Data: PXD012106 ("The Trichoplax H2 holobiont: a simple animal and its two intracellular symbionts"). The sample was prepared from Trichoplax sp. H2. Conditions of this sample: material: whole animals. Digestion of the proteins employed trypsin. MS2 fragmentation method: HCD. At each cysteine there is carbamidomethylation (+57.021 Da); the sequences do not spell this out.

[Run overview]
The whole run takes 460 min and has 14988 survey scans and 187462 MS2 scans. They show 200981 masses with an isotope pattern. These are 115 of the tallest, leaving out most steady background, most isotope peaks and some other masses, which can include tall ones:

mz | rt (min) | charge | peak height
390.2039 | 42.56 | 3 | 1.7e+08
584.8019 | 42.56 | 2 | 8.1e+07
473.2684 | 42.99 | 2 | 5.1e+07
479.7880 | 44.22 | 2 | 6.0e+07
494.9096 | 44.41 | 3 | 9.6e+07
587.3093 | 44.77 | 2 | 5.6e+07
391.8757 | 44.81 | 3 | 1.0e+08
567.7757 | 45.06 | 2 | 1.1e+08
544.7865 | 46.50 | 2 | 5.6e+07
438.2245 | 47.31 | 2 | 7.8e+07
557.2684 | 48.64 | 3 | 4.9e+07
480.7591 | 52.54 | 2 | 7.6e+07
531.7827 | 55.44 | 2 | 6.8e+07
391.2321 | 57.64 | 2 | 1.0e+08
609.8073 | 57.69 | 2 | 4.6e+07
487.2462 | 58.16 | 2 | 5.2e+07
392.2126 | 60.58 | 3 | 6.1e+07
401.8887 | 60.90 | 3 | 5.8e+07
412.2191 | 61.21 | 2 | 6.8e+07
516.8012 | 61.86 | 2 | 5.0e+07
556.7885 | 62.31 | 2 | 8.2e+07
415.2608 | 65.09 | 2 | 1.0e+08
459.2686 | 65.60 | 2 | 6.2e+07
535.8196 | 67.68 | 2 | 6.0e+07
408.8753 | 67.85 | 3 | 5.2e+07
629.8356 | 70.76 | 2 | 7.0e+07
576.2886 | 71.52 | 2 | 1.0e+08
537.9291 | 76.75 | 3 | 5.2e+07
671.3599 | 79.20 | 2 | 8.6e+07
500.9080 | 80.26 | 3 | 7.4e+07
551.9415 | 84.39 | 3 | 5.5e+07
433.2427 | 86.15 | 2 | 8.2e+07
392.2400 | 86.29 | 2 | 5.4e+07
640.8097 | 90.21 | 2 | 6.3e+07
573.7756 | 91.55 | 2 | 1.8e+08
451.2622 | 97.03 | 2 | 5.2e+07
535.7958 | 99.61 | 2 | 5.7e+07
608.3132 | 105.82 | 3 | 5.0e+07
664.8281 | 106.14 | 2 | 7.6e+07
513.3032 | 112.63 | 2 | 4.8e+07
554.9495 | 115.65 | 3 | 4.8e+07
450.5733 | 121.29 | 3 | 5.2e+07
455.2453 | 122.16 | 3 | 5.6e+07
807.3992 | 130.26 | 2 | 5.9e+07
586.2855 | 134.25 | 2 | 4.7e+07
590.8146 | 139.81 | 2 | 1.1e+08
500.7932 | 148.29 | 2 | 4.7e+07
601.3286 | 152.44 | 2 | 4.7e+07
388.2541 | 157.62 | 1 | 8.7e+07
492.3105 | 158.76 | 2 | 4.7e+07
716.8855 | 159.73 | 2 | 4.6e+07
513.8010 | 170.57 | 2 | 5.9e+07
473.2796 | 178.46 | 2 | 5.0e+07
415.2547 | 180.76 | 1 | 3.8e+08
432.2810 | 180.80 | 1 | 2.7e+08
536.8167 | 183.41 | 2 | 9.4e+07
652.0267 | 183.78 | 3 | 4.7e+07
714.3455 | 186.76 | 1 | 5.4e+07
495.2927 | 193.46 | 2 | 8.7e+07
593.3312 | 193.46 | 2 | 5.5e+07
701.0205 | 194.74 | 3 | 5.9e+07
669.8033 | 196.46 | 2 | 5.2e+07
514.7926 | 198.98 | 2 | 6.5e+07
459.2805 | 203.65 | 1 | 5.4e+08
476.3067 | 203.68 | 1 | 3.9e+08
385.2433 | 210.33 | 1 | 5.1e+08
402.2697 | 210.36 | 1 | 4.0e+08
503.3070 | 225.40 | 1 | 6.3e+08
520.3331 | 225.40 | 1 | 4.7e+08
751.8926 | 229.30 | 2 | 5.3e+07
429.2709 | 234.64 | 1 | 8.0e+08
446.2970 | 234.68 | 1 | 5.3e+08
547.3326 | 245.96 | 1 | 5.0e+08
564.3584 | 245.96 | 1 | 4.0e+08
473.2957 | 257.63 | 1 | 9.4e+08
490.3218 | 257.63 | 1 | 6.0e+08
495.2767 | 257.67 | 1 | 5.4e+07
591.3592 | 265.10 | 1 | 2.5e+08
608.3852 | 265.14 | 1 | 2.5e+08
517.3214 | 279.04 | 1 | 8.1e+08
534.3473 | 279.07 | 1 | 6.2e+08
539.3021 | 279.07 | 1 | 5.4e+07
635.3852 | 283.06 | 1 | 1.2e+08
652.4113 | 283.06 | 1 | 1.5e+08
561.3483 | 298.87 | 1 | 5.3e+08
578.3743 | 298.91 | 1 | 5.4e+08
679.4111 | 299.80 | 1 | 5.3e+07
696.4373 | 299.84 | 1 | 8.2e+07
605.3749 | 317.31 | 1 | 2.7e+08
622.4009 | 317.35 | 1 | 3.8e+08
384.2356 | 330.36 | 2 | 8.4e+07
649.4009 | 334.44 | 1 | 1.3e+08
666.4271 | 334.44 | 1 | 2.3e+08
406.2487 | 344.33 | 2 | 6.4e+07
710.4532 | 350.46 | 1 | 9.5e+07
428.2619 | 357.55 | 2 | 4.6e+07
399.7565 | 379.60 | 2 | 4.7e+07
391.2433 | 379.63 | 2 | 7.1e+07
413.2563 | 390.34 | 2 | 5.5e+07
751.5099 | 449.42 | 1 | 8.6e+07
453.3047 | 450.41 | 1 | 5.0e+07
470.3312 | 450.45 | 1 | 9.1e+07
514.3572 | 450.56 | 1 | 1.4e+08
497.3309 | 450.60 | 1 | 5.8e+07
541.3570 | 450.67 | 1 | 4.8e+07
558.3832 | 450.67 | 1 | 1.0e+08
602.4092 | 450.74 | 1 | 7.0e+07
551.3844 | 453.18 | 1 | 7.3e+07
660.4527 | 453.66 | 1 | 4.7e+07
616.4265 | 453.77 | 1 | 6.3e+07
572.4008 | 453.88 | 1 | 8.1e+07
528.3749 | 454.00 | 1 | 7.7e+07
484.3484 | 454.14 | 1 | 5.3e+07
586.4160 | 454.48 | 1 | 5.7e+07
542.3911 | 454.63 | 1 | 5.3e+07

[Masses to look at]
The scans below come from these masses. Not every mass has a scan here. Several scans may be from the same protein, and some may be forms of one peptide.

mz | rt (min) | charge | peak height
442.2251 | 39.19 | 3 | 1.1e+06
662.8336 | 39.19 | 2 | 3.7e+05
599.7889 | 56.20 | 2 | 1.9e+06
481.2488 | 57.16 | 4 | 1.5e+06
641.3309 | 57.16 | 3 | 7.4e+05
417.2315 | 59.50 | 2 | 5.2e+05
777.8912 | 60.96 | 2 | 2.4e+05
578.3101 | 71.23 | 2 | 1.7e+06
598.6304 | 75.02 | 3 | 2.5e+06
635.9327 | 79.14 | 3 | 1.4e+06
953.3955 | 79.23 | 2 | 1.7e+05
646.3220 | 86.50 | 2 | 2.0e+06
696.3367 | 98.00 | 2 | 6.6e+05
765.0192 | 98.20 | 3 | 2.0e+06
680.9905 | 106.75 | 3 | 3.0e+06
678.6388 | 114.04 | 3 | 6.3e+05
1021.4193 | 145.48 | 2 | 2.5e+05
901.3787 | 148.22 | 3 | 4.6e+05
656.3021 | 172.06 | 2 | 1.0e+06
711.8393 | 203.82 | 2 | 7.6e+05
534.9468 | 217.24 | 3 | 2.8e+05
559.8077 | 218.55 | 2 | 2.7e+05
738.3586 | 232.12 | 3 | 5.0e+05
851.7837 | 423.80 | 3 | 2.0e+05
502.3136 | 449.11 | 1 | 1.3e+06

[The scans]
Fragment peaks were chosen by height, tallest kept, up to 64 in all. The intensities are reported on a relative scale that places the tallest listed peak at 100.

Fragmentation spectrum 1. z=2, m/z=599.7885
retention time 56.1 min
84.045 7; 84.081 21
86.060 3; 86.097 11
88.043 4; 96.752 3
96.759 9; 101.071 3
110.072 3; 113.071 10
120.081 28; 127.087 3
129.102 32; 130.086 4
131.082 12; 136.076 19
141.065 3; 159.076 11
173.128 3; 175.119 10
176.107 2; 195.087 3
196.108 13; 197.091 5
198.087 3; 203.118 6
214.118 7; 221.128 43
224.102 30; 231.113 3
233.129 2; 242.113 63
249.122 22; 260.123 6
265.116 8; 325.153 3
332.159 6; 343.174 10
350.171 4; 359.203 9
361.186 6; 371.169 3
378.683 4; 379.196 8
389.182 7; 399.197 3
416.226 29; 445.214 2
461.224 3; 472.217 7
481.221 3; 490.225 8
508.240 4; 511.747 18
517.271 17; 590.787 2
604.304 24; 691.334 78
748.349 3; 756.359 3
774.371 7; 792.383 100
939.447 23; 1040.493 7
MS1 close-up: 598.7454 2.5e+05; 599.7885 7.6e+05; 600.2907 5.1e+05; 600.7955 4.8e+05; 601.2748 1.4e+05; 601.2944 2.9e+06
Interpretation: GTTFTSSTGPSR - 99%
Labelled peaks:
mz,ion
120.081,immonium F
131.082,a2
141.065,b2-H2O
159.076,b2
175.119,y1
221.128,int. TF-CO
231.113,int. TF-H2O
242.113,b3-H2O
249.122,int. TF
260.123,b3
332.159,int. TTF-H2O
350.171,int. TTF
359.203,y3
389.182,b4-H2O
399.197,y4-NH3
416.226,y4
461.224,y9-H2O^2
490.225,b5-H2O
508.240,b5
511.747,y10-H2O^2
517.271,y5
590.787,parent-H2O^2
604.304,y6
691.334,y7
774.371,y8-H2O
792.383,y8
939.447,y9
1040.493,y10

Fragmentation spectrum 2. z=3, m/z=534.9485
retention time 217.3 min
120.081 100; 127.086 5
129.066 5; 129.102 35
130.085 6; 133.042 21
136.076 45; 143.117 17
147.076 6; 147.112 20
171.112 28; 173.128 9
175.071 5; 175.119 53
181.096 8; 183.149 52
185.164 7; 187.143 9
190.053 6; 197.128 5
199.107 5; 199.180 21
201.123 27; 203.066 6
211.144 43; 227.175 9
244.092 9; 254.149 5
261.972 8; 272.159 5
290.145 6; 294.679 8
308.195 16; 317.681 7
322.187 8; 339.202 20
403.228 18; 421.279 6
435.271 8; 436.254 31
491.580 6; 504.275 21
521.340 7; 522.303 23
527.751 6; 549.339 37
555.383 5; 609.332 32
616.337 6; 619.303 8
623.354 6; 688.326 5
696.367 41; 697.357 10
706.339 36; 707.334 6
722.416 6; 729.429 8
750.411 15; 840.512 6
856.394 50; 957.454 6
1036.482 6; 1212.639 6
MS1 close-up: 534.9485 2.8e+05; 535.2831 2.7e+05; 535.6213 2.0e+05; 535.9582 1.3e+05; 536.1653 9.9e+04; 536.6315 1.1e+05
Interpretation: LPPIQPTCSSSLFR - 99%
Labelled peaks:
mz,ion
120.081,immonium F
133.042,immonium C(cam)
147.076,int. SS-CO
171.112,int. PT-CO
173.128,int. SL-CO
175.071,int. SS
175.119,y1
181.096,int. PT-H2O
183.149,a2
199.107,int. PT
201.123,int. SL
211.144,b2
308.195,b3
322.187,y2
339.202,int. PIQ
421.279,b4
435.271,y3
436.254,int. PPIQ
521.340,a5
522.303,y4
527.751,y9^2
549.339,b5
609.332,y5
696.367,y6
729.429,b7-H2O
856.394,y7
957.454,y8
1036.482,y9-H2O

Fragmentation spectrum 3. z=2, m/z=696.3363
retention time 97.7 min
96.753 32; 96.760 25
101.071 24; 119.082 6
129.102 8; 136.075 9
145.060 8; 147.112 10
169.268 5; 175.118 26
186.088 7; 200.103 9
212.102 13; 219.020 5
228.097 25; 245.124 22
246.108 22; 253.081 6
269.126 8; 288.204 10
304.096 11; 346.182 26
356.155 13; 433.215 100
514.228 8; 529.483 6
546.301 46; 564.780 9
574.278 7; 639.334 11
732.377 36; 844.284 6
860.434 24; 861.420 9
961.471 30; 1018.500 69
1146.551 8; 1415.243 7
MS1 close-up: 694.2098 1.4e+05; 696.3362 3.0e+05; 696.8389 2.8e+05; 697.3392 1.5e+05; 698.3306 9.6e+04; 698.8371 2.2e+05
Interpretation: SGTQGTQWLSGNR - 99%
Labelled peaks:
mz,ion
101.071,immonium Q
145.060,b2
175.118,y1
186.088,int. QG
228.097,b3-H2O
246.108,b3
346.182,y3
356.155,b4-H2O
433.215,y4
514.228,b6-H2O
546.301,y5
564.780,y10-H2O^2
732.377,y6
860.434,y7
961.471,y8
1018.500,y9
1146.551,y10

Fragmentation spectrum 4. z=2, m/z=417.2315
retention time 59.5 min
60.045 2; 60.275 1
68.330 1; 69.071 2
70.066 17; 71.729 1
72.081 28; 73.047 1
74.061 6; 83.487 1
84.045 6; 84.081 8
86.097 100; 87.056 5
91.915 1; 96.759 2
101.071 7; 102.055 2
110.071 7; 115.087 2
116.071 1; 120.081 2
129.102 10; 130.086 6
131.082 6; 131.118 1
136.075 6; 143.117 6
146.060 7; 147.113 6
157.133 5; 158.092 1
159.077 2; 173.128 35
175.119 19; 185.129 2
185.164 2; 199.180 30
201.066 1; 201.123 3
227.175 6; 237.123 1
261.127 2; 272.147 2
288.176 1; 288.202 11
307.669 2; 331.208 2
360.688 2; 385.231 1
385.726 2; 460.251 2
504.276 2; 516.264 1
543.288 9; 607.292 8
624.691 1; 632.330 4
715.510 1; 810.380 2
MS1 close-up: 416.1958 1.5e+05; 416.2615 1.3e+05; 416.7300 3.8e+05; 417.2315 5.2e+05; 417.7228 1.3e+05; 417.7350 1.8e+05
Interpretation: LIM(ox)EGVR - 99%
Labelled peaks:
mz,ion
72.081,immonium V
84.045,immonium E-H2O
86.097,immonium L/I
102.055,immonium E
158.092,y1-NH3
175.119,y1
199.180,a2
227.175,b2
261.127,int. IM(ox)
331.208,y3
360.688,y6^2
385.231,parent-CH4SO^2
460.251,y4
543.288,y5-CH4SO
607.292,y5

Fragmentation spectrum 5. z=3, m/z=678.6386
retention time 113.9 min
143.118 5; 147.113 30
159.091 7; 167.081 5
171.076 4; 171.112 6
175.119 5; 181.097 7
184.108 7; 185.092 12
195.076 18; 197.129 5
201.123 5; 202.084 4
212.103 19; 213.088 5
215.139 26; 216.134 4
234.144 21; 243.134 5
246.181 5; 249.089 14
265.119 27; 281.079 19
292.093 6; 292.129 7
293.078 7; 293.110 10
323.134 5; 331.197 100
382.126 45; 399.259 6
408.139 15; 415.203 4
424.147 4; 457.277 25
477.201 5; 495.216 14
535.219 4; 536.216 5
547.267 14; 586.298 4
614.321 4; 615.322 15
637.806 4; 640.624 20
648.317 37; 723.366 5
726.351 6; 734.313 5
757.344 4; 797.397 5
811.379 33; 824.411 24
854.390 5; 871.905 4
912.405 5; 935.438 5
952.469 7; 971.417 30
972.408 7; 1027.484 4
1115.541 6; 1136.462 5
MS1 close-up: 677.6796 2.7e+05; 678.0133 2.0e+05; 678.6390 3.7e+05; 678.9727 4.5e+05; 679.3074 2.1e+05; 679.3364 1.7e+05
Interpretation: NPDNKPGGPWCYTTDPSK - 99%
Labelled peaks:
mz,ion
147.113,y1
159.091,immonium W
167.081,int. PS-H2O
184.108,a2
185.092,int. PS
195.076,b2-NH3
212.103,b2
213.088,int. PD
216.134,y2-H2O
234.144,y2
265.119,int. YT
331.197,y3
424.147,b4-NH3
477.201,y8-H2O^2
547.267,y5
640.624,y17^3
648.317,y6
811.379,y7
854.390,y15^2
971.417,y8

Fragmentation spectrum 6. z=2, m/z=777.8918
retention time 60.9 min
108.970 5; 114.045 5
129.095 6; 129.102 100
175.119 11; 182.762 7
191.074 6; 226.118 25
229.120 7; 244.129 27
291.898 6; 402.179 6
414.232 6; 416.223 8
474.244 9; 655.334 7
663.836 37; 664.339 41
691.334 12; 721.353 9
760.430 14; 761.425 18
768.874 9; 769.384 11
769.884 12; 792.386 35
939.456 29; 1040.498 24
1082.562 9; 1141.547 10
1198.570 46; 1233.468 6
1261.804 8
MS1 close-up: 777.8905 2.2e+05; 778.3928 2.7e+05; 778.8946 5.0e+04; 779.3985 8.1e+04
Compared with scan 1, this peptide measures about 356.21 Da heavier. Shared peaks include that scan's y1, y4, y7, y8, y9 and y10.
Interpretation: LDKGTTFTSSTGPSR - 99%
Labelled peaks:
mz,ion
175.119,y1
229.120,b2
244.129,int. DK
414.232,b4
416.223,y4
655.334,y13-NH3^2
663.836,y13^2
664.339,y13^2 iso1
691.334,y7
721.353,y14^2
768.874,parent-H2O^2
769.384,parent-NH3^2
769.884,parent-NH3^2 iso1
792.386,y8
939.456,y9
1040.498,y10
1141.547,y11
1198.570,y12

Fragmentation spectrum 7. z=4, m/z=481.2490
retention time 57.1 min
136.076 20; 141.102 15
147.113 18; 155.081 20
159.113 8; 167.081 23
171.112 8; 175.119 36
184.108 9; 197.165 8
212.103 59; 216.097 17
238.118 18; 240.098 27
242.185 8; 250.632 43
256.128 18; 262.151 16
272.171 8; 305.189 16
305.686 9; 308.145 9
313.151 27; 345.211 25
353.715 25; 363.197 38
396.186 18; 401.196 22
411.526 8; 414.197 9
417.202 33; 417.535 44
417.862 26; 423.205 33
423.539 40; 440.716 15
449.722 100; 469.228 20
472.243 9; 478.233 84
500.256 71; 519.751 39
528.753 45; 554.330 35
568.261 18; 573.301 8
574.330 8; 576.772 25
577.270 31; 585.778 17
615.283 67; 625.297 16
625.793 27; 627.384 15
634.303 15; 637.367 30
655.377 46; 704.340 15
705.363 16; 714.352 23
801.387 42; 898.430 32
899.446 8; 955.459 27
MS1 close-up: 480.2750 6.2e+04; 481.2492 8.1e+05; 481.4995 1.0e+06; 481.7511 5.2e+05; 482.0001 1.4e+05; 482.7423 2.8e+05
Interpretation: KIGPTGTPNTGPSVDHTSR - 99%
Labelled peaks:
mz,ion
141.102,b3-H2O^2
155.081,int. GP
171.112,int. IG
175.119,y1
184.108,int. PN-CO
212.103,int. PN
216.097,int. NT
238.118,int. GPT-H2O
242.185,b2
250.632,y4^2
256.128,int. GPT
262.151,y2
308.145,y5^2
313.151,int. TPN
363.197,y3
401.196,y7^2
414.197,int. TPNT
423.205,y12^3
423.539,y12^3 iso1
440.716,y8-H2O^2
449.722,y8^2
469.228,y9-H2O^2
478.233,y9^2
500.256,y4
519.751,y10-H2O^2
528.753,y10^2
554.330,b6
576.772,y11-H2O^2
577.270,y11-NH3^2
585.778,y11^2
615.283,y5
625.297,y12-H2O^2
625.793,y12-NH3^2
627.384,a7
634.303,y12^2
637.367,b7-H2O
655.377,b7
704.340,y14-H2O^2
714.352,y6
801.387,y7
898.430,y8
955.459,y9

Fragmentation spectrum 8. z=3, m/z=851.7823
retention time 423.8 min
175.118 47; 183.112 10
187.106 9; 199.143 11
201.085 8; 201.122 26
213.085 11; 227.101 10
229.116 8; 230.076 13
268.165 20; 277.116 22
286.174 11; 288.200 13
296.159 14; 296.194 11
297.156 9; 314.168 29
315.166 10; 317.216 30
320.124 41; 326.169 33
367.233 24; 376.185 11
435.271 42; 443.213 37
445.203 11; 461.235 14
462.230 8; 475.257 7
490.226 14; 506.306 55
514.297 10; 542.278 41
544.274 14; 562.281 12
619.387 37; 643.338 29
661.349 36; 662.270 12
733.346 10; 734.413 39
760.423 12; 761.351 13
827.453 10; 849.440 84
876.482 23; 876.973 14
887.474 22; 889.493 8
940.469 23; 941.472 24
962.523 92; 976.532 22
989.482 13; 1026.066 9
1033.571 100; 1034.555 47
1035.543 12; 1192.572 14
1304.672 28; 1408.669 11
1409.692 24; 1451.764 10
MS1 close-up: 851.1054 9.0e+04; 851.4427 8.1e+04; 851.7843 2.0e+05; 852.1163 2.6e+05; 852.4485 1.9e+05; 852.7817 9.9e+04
Interpretation: VVFESVVGN(deam)GIFGDVALDDIAFLR - 85%
Labelled peaks:
mz,ion
175.118,y1
187.106,int. SV
199.143,b2
201.122,int. LD-CO
229.116,int. LD
230.076,int. GN(deam)G
268.165,int. SVV-H2O
277.116,int. FE
286.174,int. SVV
288.200,y2
320.124,int. FGD
376.185,int. VFE
435.271,y3
475.257,b4
506.306,y4
544.274,b5-H2O
562.281,b5
619.387,y5
643.338,b6-H2O
661.349,b6
734.413,y6
760.423,b7
849.440,y7
962.523,y8
989.482,b10
1033.571,y9
1304.672,y12

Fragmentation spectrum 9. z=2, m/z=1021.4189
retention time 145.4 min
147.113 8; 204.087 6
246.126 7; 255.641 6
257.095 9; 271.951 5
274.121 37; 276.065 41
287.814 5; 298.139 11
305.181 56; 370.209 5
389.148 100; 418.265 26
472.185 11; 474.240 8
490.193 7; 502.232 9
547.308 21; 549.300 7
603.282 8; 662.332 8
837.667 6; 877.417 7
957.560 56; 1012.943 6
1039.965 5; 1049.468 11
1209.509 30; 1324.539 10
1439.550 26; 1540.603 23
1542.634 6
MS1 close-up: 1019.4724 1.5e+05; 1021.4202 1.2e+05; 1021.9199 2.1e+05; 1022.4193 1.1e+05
Interpretation: LCDLTDDCGDNTDEIGTK - 99%
Labelled peaks:
mz,ion
147.113,y1
246.126,a2
274.121,b2
276.065,int. CD
305.181,y3
389.148,b3
418.265,y4
474.240,a4
490.193,int. CDLT
502.232,b4
547.308,y5
603.282,b5
662.332,y6
877.417,y8
1049.468,y10
1209.509,y11
1324.539,y12
1439.550,y13
1540.603,y14

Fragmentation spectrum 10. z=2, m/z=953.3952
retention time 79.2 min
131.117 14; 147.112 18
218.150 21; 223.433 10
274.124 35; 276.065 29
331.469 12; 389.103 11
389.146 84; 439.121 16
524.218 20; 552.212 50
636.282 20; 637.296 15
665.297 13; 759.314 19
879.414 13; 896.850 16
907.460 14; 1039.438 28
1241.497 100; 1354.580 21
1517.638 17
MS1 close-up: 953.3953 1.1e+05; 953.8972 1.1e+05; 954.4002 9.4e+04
Interpretation: ICDYISDCKDSSDEAK - 99%
Labelled peaks:
mz,ion
147.112,y1
218.150,y2
274.124,b2
276.065,int. CD
389.146,b3
524.218,a4
552.212,b4
636.282,y6
665.297,b5
759.314,y13^2
879.414,y8
896.850,y15^2
1039.438,y9
1241.497,y11
1354.580,y12
1517.638,y13

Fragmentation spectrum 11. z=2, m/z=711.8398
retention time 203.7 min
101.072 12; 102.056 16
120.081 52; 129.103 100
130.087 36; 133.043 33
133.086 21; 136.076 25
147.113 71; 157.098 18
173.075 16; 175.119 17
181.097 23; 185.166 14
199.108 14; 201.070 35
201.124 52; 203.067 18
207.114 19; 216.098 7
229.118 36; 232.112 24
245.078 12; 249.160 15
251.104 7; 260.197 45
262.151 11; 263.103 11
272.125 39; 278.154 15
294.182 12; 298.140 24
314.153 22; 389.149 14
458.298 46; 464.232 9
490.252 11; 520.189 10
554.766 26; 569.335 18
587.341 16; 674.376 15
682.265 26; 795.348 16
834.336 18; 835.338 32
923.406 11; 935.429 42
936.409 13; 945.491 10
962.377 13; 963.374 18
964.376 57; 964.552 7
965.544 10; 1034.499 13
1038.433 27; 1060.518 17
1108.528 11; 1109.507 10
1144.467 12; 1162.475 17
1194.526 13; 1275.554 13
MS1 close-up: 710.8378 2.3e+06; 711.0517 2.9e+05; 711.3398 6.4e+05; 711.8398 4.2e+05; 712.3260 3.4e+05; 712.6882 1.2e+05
Interpretation: GASFDGDVAIDDLK - 99%
Labelled peaks:
mz,ion
101.072,a2
120.081,immonium F
129.103,y1-H2O
130.087,y1-NH3
147.113,y1
216.098,b3
260.197,y2
490.252,y4
674.376,y6
945.491,y9
1060.518,y10

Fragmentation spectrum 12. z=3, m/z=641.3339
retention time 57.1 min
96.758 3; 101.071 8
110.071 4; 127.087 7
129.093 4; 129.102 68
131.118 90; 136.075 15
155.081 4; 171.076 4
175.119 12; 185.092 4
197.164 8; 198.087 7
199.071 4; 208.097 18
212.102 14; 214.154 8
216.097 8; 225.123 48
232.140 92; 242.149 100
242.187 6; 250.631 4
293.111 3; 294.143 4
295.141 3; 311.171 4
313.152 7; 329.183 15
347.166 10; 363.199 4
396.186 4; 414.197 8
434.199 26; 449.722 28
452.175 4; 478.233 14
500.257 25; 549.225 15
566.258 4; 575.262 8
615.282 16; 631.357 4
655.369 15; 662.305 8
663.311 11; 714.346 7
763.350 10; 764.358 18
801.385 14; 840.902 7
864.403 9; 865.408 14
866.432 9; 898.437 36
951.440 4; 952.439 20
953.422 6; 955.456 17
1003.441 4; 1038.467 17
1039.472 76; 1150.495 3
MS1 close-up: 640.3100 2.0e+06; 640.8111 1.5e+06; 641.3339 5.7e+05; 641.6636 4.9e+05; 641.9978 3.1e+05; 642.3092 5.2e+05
The same neutral mass as scan 7, in a different charge state and at about the same time. The peaks in common include scan 7's y4^2, y5, y6, y7, y8, y8^2, y9 and y9^2.
Interpretation: KIGPTGTPNTGPSVDHTSR - 90%
Labelled peaks:
mz,ion
110.071,immonium H
175.119,y1
242.187,b2
250.631,y4^2
295.141,int. TPN-H2O
313.152,int. TPN
363.199,y3
414.197,int. TPNT
449.722,y8^2
478.233,y9^2
500.257,y4
615.282,y5
655.369,b7
714.346,y6
801.385,y7
840.902,y17^2
898.437,y8
955.456,y9
1039.472,y10-NH3

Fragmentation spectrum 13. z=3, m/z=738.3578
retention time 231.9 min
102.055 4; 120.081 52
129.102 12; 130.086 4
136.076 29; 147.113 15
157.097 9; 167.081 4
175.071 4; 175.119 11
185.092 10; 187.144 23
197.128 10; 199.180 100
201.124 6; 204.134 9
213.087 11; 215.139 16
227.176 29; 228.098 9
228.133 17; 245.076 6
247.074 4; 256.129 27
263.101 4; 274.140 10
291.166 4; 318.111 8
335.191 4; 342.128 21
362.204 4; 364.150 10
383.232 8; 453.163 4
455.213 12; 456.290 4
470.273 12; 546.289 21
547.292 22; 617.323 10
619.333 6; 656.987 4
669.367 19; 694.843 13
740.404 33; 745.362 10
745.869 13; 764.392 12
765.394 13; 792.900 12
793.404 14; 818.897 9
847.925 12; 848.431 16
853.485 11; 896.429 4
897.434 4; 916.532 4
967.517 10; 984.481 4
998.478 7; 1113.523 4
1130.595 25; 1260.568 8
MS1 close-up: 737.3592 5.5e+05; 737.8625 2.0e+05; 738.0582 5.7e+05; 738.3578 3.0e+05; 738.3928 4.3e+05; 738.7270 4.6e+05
Interpretation: GSTPSFFTGPFTDHTLGTSAGK - 90%
Labelled peaks:
mz,ion
120.081,immonium F
129.102,y1-H2O
130.086,y1-NH3
147.113,y1
204.134,y2
228.098,b3-H2O
362.204,y4
694.843,y14^2
745.362,y15^2
745.869,y15^2 iso1
818.897,y16^2
984.481,y19^2
Probably co-isolated: IISSVQPDEIYNLAAQSHVK/3 at m/z 738.06, with b2 227.176, y4 470.273, y6 669.367, y7 740.404, y8 853.485, y10 1130.595

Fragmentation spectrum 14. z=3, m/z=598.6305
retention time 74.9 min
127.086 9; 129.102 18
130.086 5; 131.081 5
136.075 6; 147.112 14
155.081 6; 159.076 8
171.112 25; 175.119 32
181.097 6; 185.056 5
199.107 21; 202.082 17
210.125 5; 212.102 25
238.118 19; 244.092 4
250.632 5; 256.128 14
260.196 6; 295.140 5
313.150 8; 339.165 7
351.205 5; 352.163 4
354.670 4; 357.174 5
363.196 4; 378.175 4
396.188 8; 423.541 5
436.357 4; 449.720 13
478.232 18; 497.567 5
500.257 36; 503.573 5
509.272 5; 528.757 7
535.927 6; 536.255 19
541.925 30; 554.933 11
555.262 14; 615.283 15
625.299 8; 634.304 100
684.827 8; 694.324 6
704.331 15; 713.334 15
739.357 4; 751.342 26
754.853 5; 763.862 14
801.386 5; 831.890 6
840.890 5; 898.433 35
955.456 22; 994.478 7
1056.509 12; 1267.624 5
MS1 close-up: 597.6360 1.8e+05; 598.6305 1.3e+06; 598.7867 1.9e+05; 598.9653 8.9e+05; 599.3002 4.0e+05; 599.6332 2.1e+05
Against scan 7, the neutral mass is about 128.10 Da lighter. Shared peaks include that scan's y5, y7, y8, y8^2, y9, y9^2, y10^2 and y12^2.
Interpretation: IGPTGTPNTGPSVDHTSR - 99%
Labelled peaks:
mz,ion
127.086,int. GP-CO
131.081,int. TG-CO
155.081,int. GP
159.076,int. TG
171.112,b2
175.119,y1
181.097,int. PT-H2O
199.107,int. PT
212.102,int. PN
238.118,int. GPT-H2O
250.632,y4^2
256.128,int. GPT
295.140,int. TPN-H2O
313.150,int. TPN
351.205,b4-H2O
352.163,int. VDH
357.174,int. PTGT
363.196,y3
449.720,y8^2
478.232,y9^2
500.257,y4
509.272,b6-H2O
528.757,y10^2
541.925,y16^3
615.283,y5
625.299,y12-H2O^2
634.304,y12^2
684.827,y13^2
704.331,y14-H2O^2
713.334,y14^2
754.853,y15-H2O^2
763.862,y15^2
801.386,y7
831.890,y17-H2O^2
840.890,y17^2
898.433,y8
955.456,y9
1056.509,y10

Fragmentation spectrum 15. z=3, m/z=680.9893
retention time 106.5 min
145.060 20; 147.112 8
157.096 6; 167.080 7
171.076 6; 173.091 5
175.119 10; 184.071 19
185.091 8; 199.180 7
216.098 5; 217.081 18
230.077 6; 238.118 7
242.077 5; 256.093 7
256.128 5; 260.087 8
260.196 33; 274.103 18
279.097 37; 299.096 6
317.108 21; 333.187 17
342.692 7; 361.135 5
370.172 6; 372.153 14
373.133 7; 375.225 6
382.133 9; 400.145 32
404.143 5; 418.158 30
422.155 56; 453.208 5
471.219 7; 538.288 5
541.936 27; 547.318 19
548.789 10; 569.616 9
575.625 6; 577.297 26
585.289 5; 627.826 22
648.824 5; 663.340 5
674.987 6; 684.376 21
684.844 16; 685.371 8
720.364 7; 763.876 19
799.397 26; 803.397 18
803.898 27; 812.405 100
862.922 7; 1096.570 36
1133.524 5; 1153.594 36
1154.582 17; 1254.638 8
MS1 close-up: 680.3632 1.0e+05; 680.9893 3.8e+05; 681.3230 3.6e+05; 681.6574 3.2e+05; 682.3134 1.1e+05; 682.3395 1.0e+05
Interpretation: GSGDTPSANTGPSIDHTLGTR - 99%
Labelled peaks:
mz,ion
145.060,b2
157.096,int. PS-CO
167.080,int. PS-H2O
175.119,y1
184.071,b3-H2O
185.091,int. PS
216.098,int. NT
217.081,int. DT
238.118,int. PSA-H2O
242.077,int. SGD-H2O
256.093,int. GDT-H2O
256.128,int. PSA
260.087,int. SGD
274.103,int. GDT
299.096,b4-H2O
317.108,b4
333.187,y3
342.692,y6^2
361.135,int. SGDT
370.172,int. PSAN
400.145,b5-H2O
418.158,b5
453.208,int. SIDH
471.219,int. PSANT
547.318,y5
548.789,y10^2
577.297,y11^2
627.826,y12^2
674.987,parent-H2O^3
684.376,y6
684.844,y13^2
720.364,y14^2
763.876,y15^2
799.397,y7
803.397,y16-H2O^2
803.898,y16-NH3^2
812.405,y16^2
862.922,y17^2
1096.570,y10
1153.594,y11
1254.638,y12

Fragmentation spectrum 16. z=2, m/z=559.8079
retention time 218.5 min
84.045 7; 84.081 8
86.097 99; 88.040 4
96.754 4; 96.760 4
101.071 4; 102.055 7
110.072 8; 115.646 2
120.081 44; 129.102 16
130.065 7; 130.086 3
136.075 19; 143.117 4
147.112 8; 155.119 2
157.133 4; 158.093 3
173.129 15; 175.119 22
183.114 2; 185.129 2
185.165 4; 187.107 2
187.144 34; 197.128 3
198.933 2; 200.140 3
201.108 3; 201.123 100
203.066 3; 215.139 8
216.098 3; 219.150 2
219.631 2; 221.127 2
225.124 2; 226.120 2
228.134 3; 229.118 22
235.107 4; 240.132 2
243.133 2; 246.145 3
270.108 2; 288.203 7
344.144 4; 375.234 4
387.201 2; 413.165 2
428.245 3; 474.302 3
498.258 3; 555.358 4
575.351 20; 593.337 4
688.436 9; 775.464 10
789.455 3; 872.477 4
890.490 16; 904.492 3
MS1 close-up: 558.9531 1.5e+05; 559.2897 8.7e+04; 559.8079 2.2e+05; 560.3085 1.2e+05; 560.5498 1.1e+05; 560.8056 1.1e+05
Interpretation: DIDSLTVSLR - 99%
Labelled peaks:
mz,ion
86.097,immonium L/I
88.040,a1
158.093,y1-NH3
175.119,y1
187.107,int. VS
187.144,int. LT-CO
197.128,int. LT-H2O
201.123,a2
203.066,int. DS
215.139,int. LT
229.118,b2
288.203,y2
344.144,b3
375.234,y3
413.165,b4-H2O
474.302,y4
575.351,y5
688.436,y6
775.464,y7
872.477,y8-H2O
890.490,y8

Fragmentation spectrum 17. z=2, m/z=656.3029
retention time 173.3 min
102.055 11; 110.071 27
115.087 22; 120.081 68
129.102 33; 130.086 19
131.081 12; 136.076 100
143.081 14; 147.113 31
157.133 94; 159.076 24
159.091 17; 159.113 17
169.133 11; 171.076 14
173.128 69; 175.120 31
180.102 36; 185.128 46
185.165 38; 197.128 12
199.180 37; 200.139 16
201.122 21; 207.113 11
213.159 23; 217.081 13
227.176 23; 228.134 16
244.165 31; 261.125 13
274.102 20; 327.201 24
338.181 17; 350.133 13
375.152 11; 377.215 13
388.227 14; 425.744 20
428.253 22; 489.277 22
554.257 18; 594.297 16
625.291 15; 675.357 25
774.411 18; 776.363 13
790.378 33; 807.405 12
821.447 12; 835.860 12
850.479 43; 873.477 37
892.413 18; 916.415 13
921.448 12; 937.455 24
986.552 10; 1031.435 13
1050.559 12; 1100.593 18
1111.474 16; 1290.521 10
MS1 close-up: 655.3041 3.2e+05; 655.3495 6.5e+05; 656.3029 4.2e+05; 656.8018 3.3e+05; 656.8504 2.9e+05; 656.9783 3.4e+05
Interpretation: TGDTFDWTVNR - 99%
Labelled peaks:
mz,ion
120.081,immonium F
131.081,a2
159.076,b2
159.091,immonium W
175.120,y1
274.102,b3
338.181,y5^2
375.152,b4
388.227,y3
489.277,y4
675.357,y5
790.378,y6
937.455,y7

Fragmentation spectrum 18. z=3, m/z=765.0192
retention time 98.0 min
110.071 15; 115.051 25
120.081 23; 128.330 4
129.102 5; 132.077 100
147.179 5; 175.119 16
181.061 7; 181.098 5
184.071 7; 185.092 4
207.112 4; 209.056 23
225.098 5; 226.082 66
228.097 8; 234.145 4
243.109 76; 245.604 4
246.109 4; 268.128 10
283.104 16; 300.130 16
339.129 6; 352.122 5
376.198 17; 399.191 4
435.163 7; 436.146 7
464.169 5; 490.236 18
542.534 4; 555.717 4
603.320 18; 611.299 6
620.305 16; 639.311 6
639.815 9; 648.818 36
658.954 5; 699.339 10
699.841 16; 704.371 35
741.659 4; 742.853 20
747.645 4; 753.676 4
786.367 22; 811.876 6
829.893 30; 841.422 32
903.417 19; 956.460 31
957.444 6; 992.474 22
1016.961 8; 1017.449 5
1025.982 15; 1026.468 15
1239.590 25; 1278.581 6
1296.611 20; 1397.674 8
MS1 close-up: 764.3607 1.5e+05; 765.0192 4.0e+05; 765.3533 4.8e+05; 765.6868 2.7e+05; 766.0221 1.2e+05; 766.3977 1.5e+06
Interpretation: NQGSTFSSSTGPSVDHTLNSNR - 99%
Labelled peaks:
mz,ion
110.071,immonium H
120.081,immonium F
175.119,y1
185.092,int. PS
225.098,b2-H2O
226.082,b2-NH3
228.097,int. GST-H2O
243.109,b2
246.109,int. GST
283.104,b3-NH3
300.130,b3
376.198,y3
490.236,y4
603.320,y5
611.299,y11-H2O^2
620.305,y11^2
639.815,y12-H2O^2
648.818,y12^2
699.339,y13^2
699.841,y13^2 iso1
704.371,y6
742.853,y14^2
786.367,y15^2
829.893,y16^2
841.422,y7
903.417,y17^2
956.460,y8
1016.961,y20-H2O^2
1017.449,y20-NH3^2
1025.982,y20^2
1239.590,y11
1296.611,y12
1397.674,y13

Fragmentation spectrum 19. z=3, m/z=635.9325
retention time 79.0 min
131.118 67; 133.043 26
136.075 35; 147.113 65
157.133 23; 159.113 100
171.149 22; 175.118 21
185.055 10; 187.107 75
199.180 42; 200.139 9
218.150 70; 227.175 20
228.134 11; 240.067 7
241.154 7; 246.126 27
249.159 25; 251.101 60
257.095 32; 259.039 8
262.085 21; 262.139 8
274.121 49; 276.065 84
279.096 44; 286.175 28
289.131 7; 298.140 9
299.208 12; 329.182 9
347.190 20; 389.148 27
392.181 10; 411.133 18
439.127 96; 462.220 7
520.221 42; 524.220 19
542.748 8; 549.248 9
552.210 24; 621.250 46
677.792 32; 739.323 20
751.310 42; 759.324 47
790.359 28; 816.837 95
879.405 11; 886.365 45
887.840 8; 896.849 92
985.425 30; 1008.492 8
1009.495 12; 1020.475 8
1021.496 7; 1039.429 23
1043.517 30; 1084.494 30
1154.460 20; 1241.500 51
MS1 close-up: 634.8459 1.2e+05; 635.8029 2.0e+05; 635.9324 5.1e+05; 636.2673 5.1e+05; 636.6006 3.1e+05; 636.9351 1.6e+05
Same neutral mass as scan 10, in a different charge state and at about the same time. Shared peaks include scan 10's b4, y1, y2, y8, y9, y11, y13^2 and y15^2.
Interpretation: ICDYISDCKDSSDEAK - 99%
Labelled peaks:
mz,ion
133.043,immonium C(cam)
136.075,immonium Y
147.113,y1
200.139,y2-H2O
218.150,y2
246.126,a2
251.101,int. DY-CO
274.121,b2
276.065,int. CD
279.096,int. DY
289.131,int. CK
329.182,y3-H2O
347.190,y3
389.148,b3
392.181,int. DYI
439.127,int. CDY
462.220,y4
520.221,y9^2
524.220,a4
549.248,y5
552.210,b4
621.250,y11^2
677.792,y12^2
751.310,y7
759.324,y13^2
816.837,y14^2
879.405,y8
887.840,y15-H2O^2
896.849,y15^2
1039.429,y9
1154.460,y10
1241.500,y11

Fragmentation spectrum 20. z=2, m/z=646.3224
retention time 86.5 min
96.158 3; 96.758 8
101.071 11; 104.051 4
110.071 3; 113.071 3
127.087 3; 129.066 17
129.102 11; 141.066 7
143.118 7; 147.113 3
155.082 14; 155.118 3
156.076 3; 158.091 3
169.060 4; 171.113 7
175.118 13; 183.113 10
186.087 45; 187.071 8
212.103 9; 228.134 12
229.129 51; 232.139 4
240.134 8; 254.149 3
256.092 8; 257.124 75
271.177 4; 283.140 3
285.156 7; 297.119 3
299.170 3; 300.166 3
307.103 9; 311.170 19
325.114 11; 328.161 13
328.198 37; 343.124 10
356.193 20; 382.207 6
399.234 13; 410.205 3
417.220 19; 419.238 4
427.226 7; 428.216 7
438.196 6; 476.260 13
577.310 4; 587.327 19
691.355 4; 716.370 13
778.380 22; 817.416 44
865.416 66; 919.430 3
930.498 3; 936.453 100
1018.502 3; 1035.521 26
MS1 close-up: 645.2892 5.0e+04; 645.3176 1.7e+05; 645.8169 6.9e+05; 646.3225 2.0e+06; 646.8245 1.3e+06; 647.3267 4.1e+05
Interpretation: GAGAVASSNTGPFR - 99%
Labelled peaks:
mz,ion
101.071,a2
127.087,int. GP-CO
129.066,b2
143.118,int. AV-CO
155.082,int. GP
158.091,a3
171.113,int. AV
175.118,y1
186.087,b3
228.134,int. GAV
229.129,a4
257.124,b4
299.170,int. AGAV
328.198,a5
356.193,b5
399.234,a6
419.238,y3
427.226,b6
476.260,y4
577.310,y5
691.355,y6
778.380,y7
865.416,y8
919.430,y9-NH3
936.453,y9
1018.502,y10-NH3
1035.521,y10

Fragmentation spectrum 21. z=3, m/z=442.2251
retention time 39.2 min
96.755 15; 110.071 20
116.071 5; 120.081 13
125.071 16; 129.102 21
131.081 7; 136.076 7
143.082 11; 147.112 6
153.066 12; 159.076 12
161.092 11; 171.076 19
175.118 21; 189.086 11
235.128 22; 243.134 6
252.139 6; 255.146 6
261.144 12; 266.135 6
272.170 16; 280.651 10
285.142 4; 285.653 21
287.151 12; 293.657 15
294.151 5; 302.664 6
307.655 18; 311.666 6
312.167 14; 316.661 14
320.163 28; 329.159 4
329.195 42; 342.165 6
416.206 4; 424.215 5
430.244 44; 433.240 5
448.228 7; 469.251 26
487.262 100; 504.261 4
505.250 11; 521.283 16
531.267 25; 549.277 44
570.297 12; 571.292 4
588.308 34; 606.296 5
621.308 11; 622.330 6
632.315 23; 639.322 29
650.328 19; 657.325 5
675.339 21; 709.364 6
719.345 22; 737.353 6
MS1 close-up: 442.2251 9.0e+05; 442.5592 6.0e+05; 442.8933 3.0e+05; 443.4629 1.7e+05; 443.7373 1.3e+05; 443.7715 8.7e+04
Interpretation: FRGSTTSTGTGPR - 99%
Labelled peaks:
mz,ion
120.081,immonium F
131.081,int. TG-CO
159.076,int. TG
161.092,int. ST-CO
171.076,int. ST-H2O
175.118,y1
189.086,int. ST
235.128,y5-H2O^2
255.146,y2-NH3
266.135,b5-H2O^2
272.170,y2
285.653,y6-H2O^2
287.151,b2-NH3
312.167,y3-NH3
316.661,b6-H2O^2
329.195,y3
430.244,y4
448.228,b4
469.251,y5-H2O
487.262,y5
521.283,a5
531.267,b5-H2O
549.277,b5
570.297,y6-H2O
571.292,y6-NH3
588.308,y6
622.330,a6
632.315,b6-H2O
650.328,b6
657.325,y7-H2O
675.339,y7
709.364,a7
719.345,b7-H2O
737.353,b7

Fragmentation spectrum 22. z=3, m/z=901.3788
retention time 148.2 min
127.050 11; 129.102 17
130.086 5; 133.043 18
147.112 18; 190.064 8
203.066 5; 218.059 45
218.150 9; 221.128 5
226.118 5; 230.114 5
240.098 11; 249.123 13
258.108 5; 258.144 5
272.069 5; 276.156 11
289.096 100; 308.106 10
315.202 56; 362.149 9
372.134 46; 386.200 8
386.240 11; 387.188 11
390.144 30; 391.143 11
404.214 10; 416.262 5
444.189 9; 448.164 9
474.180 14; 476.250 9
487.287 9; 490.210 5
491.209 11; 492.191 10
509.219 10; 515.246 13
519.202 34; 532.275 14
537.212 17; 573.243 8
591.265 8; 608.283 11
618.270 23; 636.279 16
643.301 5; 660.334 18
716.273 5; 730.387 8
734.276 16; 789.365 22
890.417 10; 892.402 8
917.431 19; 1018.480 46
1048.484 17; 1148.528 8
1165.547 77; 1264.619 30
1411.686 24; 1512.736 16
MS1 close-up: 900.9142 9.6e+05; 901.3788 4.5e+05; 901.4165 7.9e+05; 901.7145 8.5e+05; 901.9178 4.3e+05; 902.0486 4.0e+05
Interpretation: SDENKCPATCSFEQGTCGWTAPAK - 90%
Labelled peaks:
mz,ion
129.102,y1-H2O
130.086,y1-NH3
133.043,immonium C(cam)
147.112,y1
203.066,b2
218.150,y2
315.202,y3
386.240,y4
487.287,y5
730.387,y7
734.276,b6
890.417,y8
1048.484,y10
Probably co-isolated: CGATFVFTQEQQQEK/2 at m/z 900.91, with b2 218.059, y2 276.156, b3 289.096, b4 390.144, y3 404.214, y4 532.275, b5 537.212, b6 636.279, y5 660.334, y7 917.431, y8 1018.480, y9 1165.547, y10 1264.619, y11 1411.686, y12 1512.736

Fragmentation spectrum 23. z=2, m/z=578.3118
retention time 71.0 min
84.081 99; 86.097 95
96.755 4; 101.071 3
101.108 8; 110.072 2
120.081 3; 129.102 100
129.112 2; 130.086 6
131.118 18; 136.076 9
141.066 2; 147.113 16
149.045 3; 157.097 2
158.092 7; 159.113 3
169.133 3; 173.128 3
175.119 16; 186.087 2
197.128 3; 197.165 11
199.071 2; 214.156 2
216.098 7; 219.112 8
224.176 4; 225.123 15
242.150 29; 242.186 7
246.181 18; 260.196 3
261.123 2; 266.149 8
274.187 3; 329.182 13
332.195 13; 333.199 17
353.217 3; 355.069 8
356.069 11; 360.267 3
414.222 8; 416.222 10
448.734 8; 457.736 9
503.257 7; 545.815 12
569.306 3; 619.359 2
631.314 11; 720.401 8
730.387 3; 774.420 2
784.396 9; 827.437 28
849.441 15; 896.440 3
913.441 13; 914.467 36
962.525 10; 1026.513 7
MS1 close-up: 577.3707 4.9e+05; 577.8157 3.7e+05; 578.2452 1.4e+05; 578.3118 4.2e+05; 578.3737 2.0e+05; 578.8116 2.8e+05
Interpretation: IQSPVQSPGSR - 99%
Labelled peaks:
mz,ion
86.097,immonium L/I
101.071,immonium Q
129.112,immonium R
158.092,y1-NH3
175.119,y1
214.156,a2
225.123,b2-NH3
242.150,b2
329.182,b3
414.222,y8^2
416.222,y4
448.734,y9-H2O^2
457.736,y9^2
503.257,y5
569.306,parent-H2O^2
631.314,y6
730.387,y7
827.437,y8
914.467,y9

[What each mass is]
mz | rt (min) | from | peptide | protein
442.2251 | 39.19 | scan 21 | FRGSTTSTGTGPR | MAM and LDL-receptor class A domain-containing protein 1 (B3S5T8)
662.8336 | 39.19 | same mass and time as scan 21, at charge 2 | FRGSTTSTGTGPR | MAM and LDL-receptor class A domain-containing protein 1 (B3S5T8)
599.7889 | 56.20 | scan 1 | GTTFTSSTGPSR | MAM and LDL-receptor class A domain-containing protein 1 (B3S5T8)
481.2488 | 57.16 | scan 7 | KIGPTGTPNTGPSVDHTSR | MAM and LDL-receptor class A domain-containing protein 1 (B3S5T8)
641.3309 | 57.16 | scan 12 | KIGPTGTPNTGPSVDHTSR | MAM and LDL-receptor class A domain-containing protein 1 (B3S5T8)
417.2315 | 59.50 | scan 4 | LIM(ox)EGVR | MAM and LDL-receptor class A domain-containing protein 1 (B3S5T8)
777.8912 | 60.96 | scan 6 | LDKGTTFTSSTGPSR | MAM and LDL-receptor class A domain-containing protein 1 (B3S5T8)
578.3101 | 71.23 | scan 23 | IQSPVQSPGSR | MAM and LDL-receptor class A domain-containing protein 1 (B3S5T8)
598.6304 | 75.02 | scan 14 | IGPTGTPNTGPSVDHTSR | MAM and LDL-receptor class A domain-containing protein 1 (B3S5T8)
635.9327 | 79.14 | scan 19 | ICDYISDCKDSSDEAK | MAM and LDL-receptor class A domain-containing protein 1 (B3S5T8)
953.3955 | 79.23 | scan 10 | ICDYISDCKDSSDEAK | MAM and LDL-receptor class A domain-containing protein 1 (B3S5T8)
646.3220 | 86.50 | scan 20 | GAGAVASSNTGPFR | MAM and LDL-receptor class A domain-containing protein 1 (B3S5T8)
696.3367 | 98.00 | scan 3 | SGTQGTQWLSGNR | MAM and LDL-receptor class A domain-containing protein 1 (B3S5T8)
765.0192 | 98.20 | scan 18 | NQGSTFSSSTGPSVDHTLNSNR | MAM and LDL-receptor class A domain-containing protein 1 (B3S5T8)
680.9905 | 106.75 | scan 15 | GSGDTPSANTGPSIDHTLGTR | MAM and LDL-receptor class A domain-containing protein 1 (B3S5T8)
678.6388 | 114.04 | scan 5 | NPDNKPGGPWCYTTDPSK | MAM and LDL-receptor class A domain-containing protein 1 (B3S5T8)
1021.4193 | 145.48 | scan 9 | LCDLTDDCGDNTDEIGTK | MAM and LDL-receptor class A domain-containing protein 1 (B3S5T8)
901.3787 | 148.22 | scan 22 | SDENKCPATCSFEQGTCGWTAPAK | MAM and LDL-receptor class A domain-containing protein 1 (B3S5T8)
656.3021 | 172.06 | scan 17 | TGDTFDWTVNR | MAM and LDL-receptor class A domain-containing protein 1 (B3S5T8)
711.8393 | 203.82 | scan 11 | GASFDGDVAIDDLK | MAM and LDL-receptor class A domain-containing protein 1 (B3S5T8)
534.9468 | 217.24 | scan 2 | LPPIQPTCSSSLFR | MAM and LDL-receptor class A domain-containing protein 1 (B3S5T8)
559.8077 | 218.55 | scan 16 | DIDSLTVSLR | MAM and LDL-receptor class A domain-containing protein 1 (B3S5T8)
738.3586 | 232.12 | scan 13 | GSTPSFFTGPFTDHTLGTSAGK | MAM and LDL-receptor class A domain-containing protein 1 (B3S5T8)
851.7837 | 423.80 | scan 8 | VVFESVVGN(deam)GIFGDVALDDIAFLR | MAM and LDL-receptor class A domain-containing protein 1 (B3S5T8)
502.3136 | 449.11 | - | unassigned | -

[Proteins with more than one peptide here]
- Scans 1, 2, 3, 4, 5, 6, 7, 8, 9, 10, 11, 12, 13, 14, 15, 16, 17, 18, 19, 20, 21, 22 and 23: 21 peptides of MAM and LDL-receptor class A domain-containing protein 1 (TRIADDRAFT_59472, B3S5T8, Trichoplax adhaerens). These scans cover residues 342-354, 504-522, 614-637, 1061-1071, 1187-1207, 1380-1397, 1530-1542, 1761-1793, 1957-1978, 2447-2462, 2626-2639, 2696-2710, 3157-3166, 3274-3297, 3846-3866, 3945-3958 and 4345-4362 of its 5205 residues.